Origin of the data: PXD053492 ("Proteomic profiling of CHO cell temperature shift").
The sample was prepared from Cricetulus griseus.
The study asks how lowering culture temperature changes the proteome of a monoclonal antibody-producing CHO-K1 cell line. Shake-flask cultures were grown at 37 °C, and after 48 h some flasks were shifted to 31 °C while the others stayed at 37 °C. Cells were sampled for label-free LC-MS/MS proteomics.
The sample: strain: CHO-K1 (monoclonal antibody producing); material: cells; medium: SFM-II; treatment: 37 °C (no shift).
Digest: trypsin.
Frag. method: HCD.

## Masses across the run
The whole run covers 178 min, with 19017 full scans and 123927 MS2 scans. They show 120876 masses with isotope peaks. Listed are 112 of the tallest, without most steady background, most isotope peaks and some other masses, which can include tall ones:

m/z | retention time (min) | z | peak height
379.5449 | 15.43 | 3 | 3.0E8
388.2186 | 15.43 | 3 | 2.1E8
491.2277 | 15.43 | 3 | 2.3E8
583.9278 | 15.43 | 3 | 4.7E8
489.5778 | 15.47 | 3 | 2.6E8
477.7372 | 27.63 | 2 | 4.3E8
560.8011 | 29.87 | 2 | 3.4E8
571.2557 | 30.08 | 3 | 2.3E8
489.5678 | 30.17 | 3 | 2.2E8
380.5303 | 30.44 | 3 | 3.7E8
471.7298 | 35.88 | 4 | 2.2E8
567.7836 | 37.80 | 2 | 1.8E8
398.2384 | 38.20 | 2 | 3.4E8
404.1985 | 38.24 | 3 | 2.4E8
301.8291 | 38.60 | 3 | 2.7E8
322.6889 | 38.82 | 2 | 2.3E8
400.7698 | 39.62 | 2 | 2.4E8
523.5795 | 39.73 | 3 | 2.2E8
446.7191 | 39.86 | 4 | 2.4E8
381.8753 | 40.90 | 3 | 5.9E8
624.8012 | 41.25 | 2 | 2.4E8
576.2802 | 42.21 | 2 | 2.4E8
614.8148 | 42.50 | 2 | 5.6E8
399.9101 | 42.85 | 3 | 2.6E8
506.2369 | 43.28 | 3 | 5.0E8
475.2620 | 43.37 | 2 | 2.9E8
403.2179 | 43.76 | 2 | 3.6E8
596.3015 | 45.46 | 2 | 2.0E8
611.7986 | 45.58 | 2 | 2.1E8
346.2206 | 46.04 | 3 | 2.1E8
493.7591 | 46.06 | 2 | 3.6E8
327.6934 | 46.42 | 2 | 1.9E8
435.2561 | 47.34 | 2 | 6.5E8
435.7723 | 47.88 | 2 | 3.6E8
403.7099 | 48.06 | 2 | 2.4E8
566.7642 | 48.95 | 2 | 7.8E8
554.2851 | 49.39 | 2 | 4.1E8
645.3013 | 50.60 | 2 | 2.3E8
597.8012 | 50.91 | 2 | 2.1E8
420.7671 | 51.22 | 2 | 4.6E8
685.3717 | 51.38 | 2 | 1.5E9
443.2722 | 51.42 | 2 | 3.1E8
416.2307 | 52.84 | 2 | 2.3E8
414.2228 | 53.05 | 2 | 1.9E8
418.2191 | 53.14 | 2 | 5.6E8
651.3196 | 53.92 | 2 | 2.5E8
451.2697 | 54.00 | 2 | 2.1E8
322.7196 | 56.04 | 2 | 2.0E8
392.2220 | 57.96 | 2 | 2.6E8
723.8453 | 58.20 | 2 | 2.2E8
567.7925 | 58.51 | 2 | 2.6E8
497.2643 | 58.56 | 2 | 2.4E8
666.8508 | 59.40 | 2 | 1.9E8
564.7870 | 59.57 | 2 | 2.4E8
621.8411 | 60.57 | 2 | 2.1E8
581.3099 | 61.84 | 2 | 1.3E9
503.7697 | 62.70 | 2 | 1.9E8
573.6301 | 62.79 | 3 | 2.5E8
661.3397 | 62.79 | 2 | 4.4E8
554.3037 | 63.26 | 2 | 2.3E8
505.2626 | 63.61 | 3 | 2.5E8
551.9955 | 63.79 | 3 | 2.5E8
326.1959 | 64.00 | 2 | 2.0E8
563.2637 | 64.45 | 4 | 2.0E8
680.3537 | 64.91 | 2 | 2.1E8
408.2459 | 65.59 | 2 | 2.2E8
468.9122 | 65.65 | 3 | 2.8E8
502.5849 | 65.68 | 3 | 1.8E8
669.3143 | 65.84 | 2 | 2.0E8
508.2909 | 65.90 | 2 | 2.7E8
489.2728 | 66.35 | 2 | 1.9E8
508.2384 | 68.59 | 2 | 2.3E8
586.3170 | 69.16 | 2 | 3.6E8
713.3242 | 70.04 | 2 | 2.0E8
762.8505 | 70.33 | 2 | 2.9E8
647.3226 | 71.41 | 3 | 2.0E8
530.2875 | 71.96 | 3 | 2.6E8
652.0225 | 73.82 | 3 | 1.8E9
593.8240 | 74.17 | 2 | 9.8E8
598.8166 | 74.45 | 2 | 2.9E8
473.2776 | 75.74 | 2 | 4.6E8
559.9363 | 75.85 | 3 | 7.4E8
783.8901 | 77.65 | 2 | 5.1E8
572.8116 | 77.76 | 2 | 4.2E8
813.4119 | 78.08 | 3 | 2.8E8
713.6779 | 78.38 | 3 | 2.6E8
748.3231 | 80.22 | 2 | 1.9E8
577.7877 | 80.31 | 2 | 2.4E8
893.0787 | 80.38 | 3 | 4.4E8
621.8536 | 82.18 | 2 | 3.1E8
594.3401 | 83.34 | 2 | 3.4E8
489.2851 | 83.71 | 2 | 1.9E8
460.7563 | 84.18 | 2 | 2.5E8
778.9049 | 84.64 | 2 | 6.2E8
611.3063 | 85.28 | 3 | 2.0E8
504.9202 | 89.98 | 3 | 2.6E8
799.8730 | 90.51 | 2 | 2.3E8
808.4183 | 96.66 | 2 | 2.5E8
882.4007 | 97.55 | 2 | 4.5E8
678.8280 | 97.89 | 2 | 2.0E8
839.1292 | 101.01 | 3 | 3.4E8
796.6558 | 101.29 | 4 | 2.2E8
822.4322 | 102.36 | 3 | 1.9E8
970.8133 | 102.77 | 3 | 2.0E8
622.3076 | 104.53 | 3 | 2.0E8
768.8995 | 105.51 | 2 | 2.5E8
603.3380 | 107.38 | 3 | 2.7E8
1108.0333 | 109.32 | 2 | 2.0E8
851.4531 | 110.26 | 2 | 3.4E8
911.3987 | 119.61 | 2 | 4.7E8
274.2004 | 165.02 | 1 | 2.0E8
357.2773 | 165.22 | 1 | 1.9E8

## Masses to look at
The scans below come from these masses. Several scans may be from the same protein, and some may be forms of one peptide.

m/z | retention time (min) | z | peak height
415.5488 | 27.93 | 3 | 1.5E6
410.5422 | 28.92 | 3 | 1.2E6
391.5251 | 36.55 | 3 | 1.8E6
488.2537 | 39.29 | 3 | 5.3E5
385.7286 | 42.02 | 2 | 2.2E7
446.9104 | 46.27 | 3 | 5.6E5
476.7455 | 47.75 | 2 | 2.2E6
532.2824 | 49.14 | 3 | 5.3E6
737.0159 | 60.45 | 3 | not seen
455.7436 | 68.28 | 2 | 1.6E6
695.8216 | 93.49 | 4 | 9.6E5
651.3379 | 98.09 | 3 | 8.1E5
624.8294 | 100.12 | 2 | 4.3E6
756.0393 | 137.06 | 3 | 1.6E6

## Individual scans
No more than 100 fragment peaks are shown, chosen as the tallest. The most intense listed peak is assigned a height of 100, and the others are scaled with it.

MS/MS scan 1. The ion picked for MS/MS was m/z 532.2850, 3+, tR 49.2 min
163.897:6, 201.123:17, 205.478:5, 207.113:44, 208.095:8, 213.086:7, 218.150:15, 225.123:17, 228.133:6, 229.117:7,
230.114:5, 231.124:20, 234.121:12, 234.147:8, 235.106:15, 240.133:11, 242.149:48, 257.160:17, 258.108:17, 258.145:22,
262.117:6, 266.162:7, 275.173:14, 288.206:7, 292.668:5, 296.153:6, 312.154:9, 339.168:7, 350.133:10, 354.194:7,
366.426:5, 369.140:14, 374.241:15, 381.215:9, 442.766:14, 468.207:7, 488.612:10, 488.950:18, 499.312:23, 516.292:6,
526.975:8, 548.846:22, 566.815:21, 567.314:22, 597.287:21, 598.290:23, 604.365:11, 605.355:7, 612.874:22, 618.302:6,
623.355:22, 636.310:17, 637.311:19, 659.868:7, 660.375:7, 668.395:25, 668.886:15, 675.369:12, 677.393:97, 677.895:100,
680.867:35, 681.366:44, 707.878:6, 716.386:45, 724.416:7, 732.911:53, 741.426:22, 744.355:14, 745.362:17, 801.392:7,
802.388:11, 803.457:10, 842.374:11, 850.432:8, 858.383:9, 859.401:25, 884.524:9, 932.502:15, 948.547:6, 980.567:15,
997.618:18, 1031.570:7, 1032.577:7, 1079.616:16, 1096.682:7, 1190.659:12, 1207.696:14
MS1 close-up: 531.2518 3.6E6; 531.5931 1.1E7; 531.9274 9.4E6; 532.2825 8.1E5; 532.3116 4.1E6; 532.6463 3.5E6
Fragment assignments:
- 218.15: y2
- 675.37: y6
- 803.46: y7
- 932.50: y8
- 1031.57: y9
- 516.29: y9^2
- 566.82: y10^2
- 623.36: y11^2
- 680.87: y12^2
- 716.39: y13^2
- 235.11: b2
- 350.13: b3
- 201.12: y2-NH3
- 707.88: y13-NH3^2
- 207.11: a2
- 567.31: y10^2 isotope
- 681.37: y12^2 isotope
- 1032.58: y9 isotope
Leading candidate: YADLTVEKETVQAK (90%)
Protein: Cell division cycle 5-like protein (Cdc5l, A0A9J7EZX4)
Likely also present: KHPDASVNFSEFSK (3+), giving b2 266.16, y3 381.22, y5 597.29, b6 636.31, y6 744.36

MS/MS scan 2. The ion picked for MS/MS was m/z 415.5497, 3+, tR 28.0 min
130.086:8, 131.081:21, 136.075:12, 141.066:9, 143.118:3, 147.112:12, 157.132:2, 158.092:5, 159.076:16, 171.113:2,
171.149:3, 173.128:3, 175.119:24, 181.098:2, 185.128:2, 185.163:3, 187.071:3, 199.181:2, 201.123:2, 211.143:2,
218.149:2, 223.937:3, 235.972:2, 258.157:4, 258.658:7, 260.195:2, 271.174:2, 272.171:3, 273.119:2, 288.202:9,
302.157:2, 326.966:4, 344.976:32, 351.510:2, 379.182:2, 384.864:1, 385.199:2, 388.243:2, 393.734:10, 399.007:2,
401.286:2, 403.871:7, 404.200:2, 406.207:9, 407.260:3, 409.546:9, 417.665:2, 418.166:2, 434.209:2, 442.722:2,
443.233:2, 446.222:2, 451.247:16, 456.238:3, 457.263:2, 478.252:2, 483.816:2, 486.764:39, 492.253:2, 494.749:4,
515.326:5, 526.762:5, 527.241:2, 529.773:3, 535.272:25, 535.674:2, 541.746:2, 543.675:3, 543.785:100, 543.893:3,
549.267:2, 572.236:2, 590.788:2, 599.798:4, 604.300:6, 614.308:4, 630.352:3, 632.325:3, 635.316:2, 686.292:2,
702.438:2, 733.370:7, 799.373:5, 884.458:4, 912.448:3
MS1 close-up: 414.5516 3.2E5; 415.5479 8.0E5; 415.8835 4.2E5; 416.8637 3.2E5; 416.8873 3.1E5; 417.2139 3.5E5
Fragment assignments:
- 175.12: y1
- 288.20: y2
- 401.29: y3
- 515.33: y4
- 630.35: y5
- 393.73: y6^2
- 451.25: y7^2
- 486.76: y8^2
- 543.79: y9^2
- 159.08: b2
- 273.12: b3
- 158.09: y1-NH3
- 271.17: y2-NH3
- 884.46: y7-NH3
- 478.25: y8-NH3^2
- 535.27: y9-NH3^2
- 141.07: b2-H2O
- 526.76: b10-H2O^2
- 131.08: a2
- 409.55: precursor-H2O^3
- 187.07: int(AD)
Leading candidate: GTNADRDNLIR (99%)
Protein: Caspase-6 (H671_1g1853, A0A061ILV3)

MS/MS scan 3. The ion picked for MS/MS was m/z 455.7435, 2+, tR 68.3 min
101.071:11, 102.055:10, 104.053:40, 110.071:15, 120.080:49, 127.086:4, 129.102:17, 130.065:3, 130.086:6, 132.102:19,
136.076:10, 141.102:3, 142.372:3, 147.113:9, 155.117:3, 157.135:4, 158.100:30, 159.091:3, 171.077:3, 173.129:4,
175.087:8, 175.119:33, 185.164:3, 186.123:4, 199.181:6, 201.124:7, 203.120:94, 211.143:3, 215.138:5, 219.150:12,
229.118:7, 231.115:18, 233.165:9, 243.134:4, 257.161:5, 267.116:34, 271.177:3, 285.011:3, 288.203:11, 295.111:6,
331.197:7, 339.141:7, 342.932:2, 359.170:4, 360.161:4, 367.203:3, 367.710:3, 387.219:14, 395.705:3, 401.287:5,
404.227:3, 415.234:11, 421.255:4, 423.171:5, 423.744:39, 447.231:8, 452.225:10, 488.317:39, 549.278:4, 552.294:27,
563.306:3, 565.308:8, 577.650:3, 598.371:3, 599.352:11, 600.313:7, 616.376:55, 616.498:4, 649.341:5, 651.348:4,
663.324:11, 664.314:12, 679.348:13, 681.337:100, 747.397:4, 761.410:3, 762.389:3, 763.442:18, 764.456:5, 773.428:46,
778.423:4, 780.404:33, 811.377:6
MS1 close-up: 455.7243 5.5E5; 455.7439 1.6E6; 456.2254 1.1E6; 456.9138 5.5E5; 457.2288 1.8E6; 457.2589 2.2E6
Fragment assignments:
- 175.12: y1
- 288.20: y2
- 401.29: y3
- 488.32: y4
- 616.38: y5
- 763.44: y6
- 295.11: b2
- 423.17: b3
- 271.18: y2-NH3
- 598.37: y5-H2O
- 599.35: y5-NH3
- 359.17: b3-CH4SO
- 267.12: a2
- 423.74: precursor-CH4SO^2
- 447.23: precursor-NH3^2
- 101.07: Q immonium
- 104.05: M immonium
- 120.08: F immonium
Leading candidate: M[Oxidation]FQSLIR (99%)
Protein: Apoptosis-stimulating of protein 1 (H671_5g14827, A0A061I5N8)
Likely also present: MVEMFVR (2+), giving b2 231.12, y3 421.26, y4 552.29, y5 681.34, y6 780.40

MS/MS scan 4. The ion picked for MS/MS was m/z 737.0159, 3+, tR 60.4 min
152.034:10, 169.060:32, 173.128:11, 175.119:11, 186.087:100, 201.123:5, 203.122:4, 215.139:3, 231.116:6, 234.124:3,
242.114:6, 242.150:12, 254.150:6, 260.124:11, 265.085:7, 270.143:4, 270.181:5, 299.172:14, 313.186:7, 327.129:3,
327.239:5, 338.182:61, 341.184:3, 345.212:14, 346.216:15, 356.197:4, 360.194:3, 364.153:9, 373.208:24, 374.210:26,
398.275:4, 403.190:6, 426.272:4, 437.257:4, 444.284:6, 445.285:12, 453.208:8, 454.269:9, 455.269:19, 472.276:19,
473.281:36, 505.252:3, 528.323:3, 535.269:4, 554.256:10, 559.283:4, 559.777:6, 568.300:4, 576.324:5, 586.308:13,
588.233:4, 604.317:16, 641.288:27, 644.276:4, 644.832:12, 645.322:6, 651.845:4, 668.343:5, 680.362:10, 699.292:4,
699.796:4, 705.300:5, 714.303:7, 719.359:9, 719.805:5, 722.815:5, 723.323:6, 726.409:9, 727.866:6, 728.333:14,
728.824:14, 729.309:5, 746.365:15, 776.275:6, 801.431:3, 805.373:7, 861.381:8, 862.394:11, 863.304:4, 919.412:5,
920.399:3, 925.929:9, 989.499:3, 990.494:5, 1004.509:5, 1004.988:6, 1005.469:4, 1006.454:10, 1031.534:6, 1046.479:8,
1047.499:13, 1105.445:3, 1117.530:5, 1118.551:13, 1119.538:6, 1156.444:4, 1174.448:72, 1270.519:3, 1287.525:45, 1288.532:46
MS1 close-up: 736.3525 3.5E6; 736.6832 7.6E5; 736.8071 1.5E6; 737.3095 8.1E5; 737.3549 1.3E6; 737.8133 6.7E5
Fragment assignments:
- 805.37: y8
- 403.19: y8^2
- 862.39: y9
- 919.41: y10
- 1006.45: y11
- 1119.54: y12
- 201.12: b2
- 645.32: b12^2
- 746.37: y15-H2O^2
- 270.14: b3-H2O
- 341.18: b4-H2O
- 173.13: a2
Leading candidate: SLSAPQDKDFLSGGPQDGSSSK as its M+1 isotope (55%); anything else (45%)
Protein: Receptor-interacting serine/threonine-protein kinase 2 (Ripk2, A0A061IJA8), if the peptide is right

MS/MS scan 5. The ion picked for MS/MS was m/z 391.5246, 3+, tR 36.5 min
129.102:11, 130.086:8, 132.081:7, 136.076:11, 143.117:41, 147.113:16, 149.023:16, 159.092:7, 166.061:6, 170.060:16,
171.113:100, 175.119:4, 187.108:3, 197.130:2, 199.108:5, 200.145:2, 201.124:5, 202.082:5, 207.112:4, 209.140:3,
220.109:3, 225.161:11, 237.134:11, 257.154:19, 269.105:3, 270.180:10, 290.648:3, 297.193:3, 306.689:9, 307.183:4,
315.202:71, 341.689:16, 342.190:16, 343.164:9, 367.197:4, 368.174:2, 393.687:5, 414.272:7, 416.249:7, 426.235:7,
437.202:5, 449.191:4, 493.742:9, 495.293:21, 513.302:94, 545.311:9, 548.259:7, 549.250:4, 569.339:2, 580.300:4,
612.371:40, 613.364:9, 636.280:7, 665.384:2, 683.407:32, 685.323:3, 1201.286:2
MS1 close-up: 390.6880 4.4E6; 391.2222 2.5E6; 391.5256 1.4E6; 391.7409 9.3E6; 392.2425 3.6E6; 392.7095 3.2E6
Fragment assignments:
- 175.12: y1
- 449.19: y3
- 548.26: y4
- 685.32: y5
- 343.16: y5^2
- 393.69: y6^2
- 437.20: y7^2
- 493.74: y8^2
- 159.09: W immonium
Leading candidate: WLSTHVC[Carbamidomethyl]NR (90%)
Protein: Lipase (Lipa, G3HQY6)
Likely also present: VAVPTPAK (2+), giving y1 147.11, b2 171.11, b3 270.18, y3 315.20, y4 416.25, y5 513.30, y6 612.37, y7 683.41

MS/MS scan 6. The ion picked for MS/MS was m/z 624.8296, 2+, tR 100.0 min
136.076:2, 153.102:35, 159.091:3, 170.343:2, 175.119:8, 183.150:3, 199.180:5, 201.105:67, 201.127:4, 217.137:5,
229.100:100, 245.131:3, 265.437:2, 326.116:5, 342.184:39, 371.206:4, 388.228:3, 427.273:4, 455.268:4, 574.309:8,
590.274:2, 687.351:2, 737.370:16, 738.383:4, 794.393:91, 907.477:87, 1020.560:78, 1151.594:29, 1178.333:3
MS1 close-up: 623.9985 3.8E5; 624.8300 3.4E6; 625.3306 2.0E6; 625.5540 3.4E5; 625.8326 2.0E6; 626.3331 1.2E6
Fragment assignments:
- 175.12: y1
- 388.23: y3
- 574.31: y4
- 737.37: y5
- 794.39: y6
- 907.48: y7
- 1020.56: y8
- 1151.59: y9
- 229.10: b2
- 342.18: b3
- 455.27: b4
- 371.21: y3-NH3
- 201.11: a2
- 427.27: a4
- 217.14: int(MI-CO)
- 245.13: int(MI)
- 136.08: Y immonium
- 159.09: W immonium
Leading candidate: PMILGYWNVR (99%)
Protein: Glutathione S-transferase (LOC100766772, A0A8C2M6S0)

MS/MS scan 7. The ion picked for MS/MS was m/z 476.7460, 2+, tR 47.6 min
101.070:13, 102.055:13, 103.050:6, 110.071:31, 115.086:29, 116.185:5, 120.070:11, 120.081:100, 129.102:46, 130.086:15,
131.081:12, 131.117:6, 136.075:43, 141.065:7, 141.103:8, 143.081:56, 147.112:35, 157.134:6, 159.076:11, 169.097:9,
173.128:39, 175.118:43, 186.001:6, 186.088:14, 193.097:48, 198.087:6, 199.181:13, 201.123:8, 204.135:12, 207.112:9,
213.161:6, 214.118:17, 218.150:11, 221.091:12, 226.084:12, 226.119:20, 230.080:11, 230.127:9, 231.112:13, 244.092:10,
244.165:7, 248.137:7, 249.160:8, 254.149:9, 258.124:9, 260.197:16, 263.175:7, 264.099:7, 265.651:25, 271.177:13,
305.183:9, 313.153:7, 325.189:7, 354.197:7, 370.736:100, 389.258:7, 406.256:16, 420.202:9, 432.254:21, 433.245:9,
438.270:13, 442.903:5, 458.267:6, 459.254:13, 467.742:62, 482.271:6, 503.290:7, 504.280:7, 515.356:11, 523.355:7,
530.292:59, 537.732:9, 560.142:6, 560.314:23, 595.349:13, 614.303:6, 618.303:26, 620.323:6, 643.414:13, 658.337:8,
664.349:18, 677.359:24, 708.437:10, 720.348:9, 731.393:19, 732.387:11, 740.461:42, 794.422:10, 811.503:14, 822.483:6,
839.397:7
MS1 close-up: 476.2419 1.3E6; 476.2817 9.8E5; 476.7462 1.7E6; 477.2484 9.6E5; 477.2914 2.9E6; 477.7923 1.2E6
Fragment assignments:
- 147.11: y1
- 218.15: y2
- 305.18: y3
- 433.25: y4
- 530.29: y5
- 265.65: y5^2
- 677.36: y6
- 129.10: y1-H2O
- 130.09: y1-NH3
- 201.12: y2-NH3
- 258.12: b2-H2O
- 101.07: a1
- 248.14: a2
- 467.74: precursor-H2O^2
- 313.15: int(PQS)
- 120.08: F immonium
Leading candidate: QFFPQSAK (99%)
Protein: Lipase (Lipa, G3HQY6)
Likely also present: AAAPQVLVGK (2+), giving b2 143.08, y2 204.14, b3 214.12, y5 515.36, y6 643.41, y8 811.50

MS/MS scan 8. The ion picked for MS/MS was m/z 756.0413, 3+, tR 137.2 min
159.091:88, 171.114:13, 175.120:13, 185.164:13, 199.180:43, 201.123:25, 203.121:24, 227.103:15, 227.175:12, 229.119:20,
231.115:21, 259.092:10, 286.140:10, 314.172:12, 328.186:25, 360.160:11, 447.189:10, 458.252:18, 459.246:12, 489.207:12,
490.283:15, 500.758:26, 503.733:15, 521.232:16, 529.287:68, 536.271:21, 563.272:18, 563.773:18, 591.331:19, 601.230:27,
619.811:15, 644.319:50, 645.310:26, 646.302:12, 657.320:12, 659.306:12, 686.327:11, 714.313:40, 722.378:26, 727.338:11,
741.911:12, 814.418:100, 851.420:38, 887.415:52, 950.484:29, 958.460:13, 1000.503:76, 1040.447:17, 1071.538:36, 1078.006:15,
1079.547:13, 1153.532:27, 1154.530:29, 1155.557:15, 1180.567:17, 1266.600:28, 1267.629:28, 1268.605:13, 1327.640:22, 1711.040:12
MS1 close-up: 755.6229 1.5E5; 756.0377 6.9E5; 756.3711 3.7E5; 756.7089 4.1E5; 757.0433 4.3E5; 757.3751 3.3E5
Fragment assignments:
- 175.12: y1
- 458.25: y3
- 529.29: y4
- 644.32: y5
- 814.42: y7
- 1000.50: y8
- 500.76: y8^2
- 503.73: b8^2
- 1153.53: b9
- 1266.60: b10
- 286.14: int(GLD)
- 159.09: W immonium
- 1154.53: b9 isotope
Leading candidate: LPDWEHLDFLWGLDAPWR (90%)
Protein: Lipase (Lipa, G3HQY6)

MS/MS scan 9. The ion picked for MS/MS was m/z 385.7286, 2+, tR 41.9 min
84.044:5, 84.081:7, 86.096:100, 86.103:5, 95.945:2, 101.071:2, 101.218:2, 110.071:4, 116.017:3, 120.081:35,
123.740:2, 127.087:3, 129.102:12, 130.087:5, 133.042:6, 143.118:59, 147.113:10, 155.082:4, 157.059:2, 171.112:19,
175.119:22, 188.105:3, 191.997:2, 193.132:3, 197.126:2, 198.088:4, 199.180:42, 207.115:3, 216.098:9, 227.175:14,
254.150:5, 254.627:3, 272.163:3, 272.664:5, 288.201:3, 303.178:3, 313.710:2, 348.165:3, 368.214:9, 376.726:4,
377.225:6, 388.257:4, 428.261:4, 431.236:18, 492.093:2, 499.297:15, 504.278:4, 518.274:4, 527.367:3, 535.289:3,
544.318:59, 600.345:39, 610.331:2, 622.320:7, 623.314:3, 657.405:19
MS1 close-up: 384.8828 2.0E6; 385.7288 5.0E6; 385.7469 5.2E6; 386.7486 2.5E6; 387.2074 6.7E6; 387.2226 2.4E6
Fragment assignments:
- 175.12: y1
- 288.20: y2
- 499.30: y4
- 600.35: y5
- 171.11: b2
- 272.16: b3
- 254.15: b3-H2O
- 143.12: a2
- 376.73: precursor-H2O^2
- 198.09: int(TN-H2O)
- 216.10: int(TN)
- 86.10: L/I immonium
Leading candidate: GLTNPIR (70%); anything else (30%)
Protein: Glutathione S-transferase (LOC100766772, A0A8C2M6S0), if the peptide is right

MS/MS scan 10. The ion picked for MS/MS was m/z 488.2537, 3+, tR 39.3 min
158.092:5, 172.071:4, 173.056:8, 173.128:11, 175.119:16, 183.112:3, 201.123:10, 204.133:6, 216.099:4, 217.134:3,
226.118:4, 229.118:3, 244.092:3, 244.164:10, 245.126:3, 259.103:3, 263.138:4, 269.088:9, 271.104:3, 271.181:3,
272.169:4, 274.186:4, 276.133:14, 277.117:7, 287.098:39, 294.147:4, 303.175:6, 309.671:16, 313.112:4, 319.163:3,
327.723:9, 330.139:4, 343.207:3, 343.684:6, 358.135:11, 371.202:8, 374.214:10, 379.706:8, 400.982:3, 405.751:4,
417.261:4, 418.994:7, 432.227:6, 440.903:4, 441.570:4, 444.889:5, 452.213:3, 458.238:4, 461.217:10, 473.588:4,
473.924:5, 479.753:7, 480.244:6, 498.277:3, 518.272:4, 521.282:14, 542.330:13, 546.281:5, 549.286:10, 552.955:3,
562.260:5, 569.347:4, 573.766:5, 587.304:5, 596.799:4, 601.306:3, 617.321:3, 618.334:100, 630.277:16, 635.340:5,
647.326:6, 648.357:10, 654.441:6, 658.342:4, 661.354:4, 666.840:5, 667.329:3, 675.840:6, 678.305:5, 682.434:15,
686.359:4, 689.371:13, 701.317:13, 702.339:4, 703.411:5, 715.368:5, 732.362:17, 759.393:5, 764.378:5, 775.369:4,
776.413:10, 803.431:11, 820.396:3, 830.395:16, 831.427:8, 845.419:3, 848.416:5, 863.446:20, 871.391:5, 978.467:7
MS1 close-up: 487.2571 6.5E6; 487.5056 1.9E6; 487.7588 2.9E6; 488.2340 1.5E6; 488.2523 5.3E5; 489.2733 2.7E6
Fragment assignments:
- 204.13: y2
- 542.33: y6
- 371.20: b3
- 518.27: b4
- 678.31: b5
- 461.22: b7^2
- 573.77: b10^2
- 452.21: b7-H2O^2
- 343.21: a3
Leading candidate: RVDFC[Carbamidomethyl]KDPGAIGK (90%)
Protein: Caspase-6 (H671_1g1853, A0A061ILV3)
Likely also present: DGNAPFAQR (2+), giving b2 173.06, y1 175.12, b3 287.10, y2 303.18, b4 358.14, y3 374.21, y4 521.28, y5 618.33, y6 689.37

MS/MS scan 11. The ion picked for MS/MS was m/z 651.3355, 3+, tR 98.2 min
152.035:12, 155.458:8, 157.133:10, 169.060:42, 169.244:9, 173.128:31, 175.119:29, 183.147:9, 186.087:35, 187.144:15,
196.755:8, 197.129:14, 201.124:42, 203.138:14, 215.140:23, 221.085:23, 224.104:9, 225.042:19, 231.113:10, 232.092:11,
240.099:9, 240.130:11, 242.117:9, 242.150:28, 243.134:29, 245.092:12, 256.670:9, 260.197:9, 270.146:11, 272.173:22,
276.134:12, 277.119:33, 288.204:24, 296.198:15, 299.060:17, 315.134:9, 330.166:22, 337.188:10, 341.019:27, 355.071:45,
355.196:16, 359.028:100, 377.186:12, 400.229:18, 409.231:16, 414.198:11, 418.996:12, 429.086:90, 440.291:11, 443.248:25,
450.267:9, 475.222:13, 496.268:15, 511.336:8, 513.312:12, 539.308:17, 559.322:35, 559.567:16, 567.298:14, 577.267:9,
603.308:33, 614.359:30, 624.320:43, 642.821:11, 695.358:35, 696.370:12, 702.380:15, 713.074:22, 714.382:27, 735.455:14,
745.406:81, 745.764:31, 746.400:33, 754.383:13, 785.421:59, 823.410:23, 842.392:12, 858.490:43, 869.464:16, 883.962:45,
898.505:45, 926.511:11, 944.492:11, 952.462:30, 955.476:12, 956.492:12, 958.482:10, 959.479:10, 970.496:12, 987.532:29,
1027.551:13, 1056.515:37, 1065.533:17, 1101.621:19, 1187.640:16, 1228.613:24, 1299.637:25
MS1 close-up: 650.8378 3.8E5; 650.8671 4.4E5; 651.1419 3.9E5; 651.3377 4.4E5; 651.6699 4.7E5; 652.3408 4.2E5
Fragment assignments:
- 175.12: y1
- 409.23: y3
- 496.27: y4
- 567.30: y5
- 624.32: y6
- 695.36: y7
- 823.41: y8
- 952.46: y9
- 1065.53: y10
- 1228.61: y11
- 1299.64: y12
- 883.96: y17^2
- 186.09: b2
- 169.06: b2-NH3
- 869.46: b9-H2O
Leading candidate: GQPGSLLAYLEQAGASPHR (99%)
Protein: Vacuolar protein sorting-associated protein 18 homolog (Vps18, G3ICK2)

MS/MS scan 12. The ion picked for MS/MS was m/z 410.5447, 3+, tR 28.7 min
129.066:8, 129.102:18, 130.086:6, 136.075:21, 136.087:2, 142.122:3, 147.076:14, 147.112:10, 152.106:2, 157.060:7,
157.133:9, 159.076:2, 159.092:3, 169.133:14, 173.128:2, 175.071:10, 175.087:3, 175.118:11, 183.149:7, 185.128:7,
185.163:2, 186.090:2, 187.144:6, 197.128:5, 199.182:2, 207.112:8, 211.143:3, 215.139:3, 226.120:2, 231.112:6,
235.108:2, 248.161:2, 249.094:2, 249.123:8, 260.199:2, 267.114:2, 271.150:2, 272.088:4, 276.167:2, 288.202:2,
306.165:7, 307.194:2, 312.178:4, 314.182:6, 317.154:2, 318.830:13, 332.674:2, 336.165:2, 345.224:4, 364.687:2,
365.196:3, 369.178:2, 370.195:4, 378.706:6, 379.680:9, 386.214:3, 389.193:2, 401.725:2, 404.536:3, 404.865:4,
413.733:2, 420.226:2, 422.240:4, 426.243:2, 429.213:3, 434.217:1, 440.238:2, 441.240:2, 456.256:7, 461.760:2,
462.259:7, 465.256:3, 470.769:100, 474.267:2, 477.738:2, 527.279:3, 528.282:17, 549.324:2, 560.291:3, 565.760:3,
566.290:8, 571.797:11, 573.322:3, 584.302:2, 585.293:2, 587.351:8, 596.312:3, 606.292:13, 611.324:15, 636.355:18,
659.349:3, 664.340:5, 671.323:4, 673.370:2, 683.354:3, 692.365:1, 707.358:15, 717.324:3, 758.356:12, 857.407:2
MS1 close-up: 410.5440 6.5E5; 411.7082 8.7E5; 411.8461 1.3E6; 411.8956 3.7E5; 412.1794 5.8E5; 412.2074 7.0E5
Fragment assignments:
- 175.12: y1
- 345.22: y3
- 474.27: y4
- 422.24: y7^2
- 470.77: y8^2
- 314.18: y8^3
- 528.28: y9^2
- 571.80: y10^2
- 175.07: b2
- 456.26: y4-H2O
- 413.73: y7-NH3^2
- 461.76: y8-H2O^2
- 462.26: y8-NH3^2
- 157.06: b2-H2O
- 272.09: b3-H2O
- 147.08: a2
- 404.87: precursor-NH3^3
- 596.31: int(PNRVE)
Leading candidate: SSDPNRVELGR (99%)
Protein: Vacuolar protein sorting-associated protein 18 homolog (Vps18, G3ICK2)

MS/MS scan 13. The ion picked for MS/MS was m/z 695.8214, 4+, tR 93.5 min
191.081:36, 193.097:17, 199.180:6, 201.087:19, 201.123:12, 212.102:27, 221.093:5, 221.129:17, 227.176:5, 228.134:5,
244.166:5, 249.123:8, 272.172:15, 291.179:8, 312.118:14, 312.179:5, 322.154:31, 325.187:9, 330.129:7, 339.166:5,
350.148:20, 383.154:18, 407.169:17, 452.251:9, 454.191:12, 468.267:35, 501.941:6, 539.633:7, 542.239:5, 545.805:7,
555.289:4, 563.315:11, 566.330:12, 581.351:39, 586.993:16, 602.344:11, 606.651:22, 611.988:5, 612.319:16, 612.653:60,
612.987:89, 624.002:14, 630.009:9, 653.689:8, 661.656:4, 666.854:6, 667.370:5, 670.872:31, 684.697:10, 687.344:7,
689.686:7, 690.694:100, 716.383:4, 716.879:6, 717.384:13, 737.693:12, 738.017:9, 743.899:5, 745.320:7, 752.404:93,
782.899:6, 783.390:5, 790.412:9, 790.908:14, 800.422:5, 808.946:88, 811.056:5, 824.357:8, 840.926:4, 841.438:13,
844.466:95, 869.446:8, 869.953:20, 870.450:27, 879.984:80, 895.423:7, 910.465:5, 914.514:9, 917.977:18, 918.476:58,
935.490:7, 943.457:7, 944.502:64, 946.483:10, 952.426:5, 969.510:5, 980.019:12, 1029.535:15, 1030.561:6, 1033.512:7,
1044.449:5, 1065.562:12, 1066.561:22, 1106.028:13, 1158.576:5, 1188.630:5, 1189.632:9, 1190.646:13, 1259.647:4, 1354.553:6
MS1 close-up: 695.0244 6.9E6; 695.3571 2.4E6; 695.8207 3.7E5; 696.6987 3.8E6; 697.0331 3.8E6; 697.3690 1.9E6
Fragment assignments:
- 312.18: y2
- 468.27: y4
- 581.35: y5
- 291.18: y5^2
- 914.51: y8
- 1029.54: y9
- 1158.58: y10
- 1259.65: y11
- 1106.03: y19^2
- 737.69: y19^3
- 811.06: y21^3
- 350.15: b2
- 407.17: b3
- 322.15: a2
Leading candidate: YWGYPSEEHMIQTEDGYILGVHR (90%)
Protein: Lipase (Lipa, G3HQY6)

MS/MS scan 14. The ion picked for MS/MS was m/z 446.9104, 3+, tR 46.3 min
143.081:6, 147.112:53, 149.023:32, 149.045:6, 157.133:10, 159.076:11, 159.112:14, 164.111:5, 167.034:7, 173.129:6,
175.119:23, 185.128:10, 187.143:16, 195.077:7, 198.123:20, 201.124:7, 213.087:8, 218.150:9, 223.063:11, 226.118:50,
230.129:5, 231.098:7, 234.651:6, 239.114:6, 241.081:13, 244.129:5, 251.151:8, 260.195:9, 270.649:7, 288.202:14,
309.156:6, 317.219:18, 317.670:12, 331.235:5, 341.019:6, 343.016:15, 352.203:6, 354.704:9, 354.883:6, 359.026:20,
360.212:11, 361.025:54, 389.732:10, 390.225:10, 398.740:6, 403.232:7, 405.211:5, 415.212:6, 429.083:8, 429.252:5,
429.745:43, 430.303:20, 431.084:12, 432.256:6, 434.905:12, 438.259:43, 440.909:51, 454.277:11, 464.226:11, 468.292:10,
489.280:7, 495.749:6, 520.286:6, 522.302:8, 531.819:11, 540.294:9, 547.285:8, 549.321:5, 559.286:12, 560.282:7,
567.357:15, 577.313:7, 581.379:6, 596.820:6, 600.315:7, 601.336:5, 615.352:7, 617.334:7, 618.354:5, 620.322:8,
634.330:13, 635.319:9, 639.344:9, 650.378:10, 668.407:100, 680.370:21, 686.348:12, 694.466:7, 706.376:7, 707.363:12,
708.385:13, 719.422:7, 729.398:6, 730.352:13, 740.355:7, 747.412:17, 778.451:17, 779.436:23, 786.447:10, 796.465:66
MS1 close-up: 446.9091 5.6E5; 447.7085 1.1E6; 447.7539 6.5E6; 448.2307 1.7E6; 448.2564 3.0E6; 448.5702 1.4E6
Fragment assignments:
- 147.11: y1
- 218.15: y2
- 331.24: y3
- 468.29: y4
- 234.65: y4^2
- 581.38: y5
- 694.47: y6
- 596.82: b10^2
- 201.12: y2-NH3
- 531.82: y9-H2O^2
- 241.08: b2-H2O
- 740.36: b6-H2O
- 495.75: b8-H2O^2
- 231.10: a2
- 440.91: precursor-H2O^3
Leading candidate: EEEEKLLHLAK (90%)
Protein: Cell division cycle 5-like protein (Cdc5l, A0A9J7EZX4)

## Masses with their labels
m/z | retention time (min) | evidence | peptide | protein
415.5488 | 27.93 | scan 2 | GTNADRDNLIR | Caspase-6 (A0A061ILV3)
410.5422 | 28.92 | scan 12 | SSDPNRVELGR | Vps18
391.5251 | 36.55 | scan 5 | WLSTHVC[Carbamidomethyl]NR | Lipa
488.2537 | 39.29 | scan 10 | RVDFC[Carbamidomethyl]KDPGAIGK | Caspase-6 (A0A061ILV3)
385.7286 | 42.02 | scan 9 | GLTNPIR (uncertain) | Glutathione S-transferase (A0A8C2M6S0), if the peptide is right
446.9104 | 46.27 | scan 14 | EEEEKLLHLAK | Cdc5l
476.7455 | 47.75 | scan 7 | QFFPQSAK | Lipa
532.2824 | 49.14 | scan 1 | YADLTVEKETVQAK | Cdc5l
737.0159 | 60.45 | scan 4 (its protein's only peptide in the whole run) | SLSAPQDKDFLSGGPQDGSSSK as its M+1 isotope (uncertain) | Ripk2, if the peptide is right (rests on one peptide)
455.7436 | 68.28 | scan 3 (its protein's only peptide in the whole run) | M[Oxidation]FQSLIR | Apoptosis-stimulating of protein 1 (A0A061I5N8) (rests on one peptide)
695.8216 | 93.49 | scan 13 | YWGYPSEEHMIQTEDGYILGVHR | Lipa
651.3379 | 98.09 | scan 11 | GQPGSLLAYLEQAGASPHR | Vps18
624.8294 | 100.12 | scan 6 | PMILGYWNVR | Glutathione S-transferase (A0A8C2M6S0)
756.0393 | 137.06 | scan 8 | LPDWEHLDFLWGLDAPWR | Lipa

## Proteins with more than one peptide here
- Scans 1 and 14: 2 peptides of Cell division cycle 5-like protein (Cdc5l, A0A9J7EZX4). These scans cover residues 66-76 and 788-801 of its 802 residues.
- Scans 2 and 10: 2 peptides of Caspase-6 (H671_1g1853, A0A061ILV3). These scans cover residues 57-67 and 250-262 of its 309 residues.
- Scans 5, 7, 8 and 13: 4 peptides of Lipase (Lipa, G3HQY6). These scans cover residues 41-63, 230-237, 240-248 and 367-384 of its 397 residues.
- Scans 11 and 12: 2 peptides of Vacuolar protein sorting-associated protein 18 homolog (Vps18, G3ICK2). These scans cover residues 84-94 and 674-692 of its 973 residues.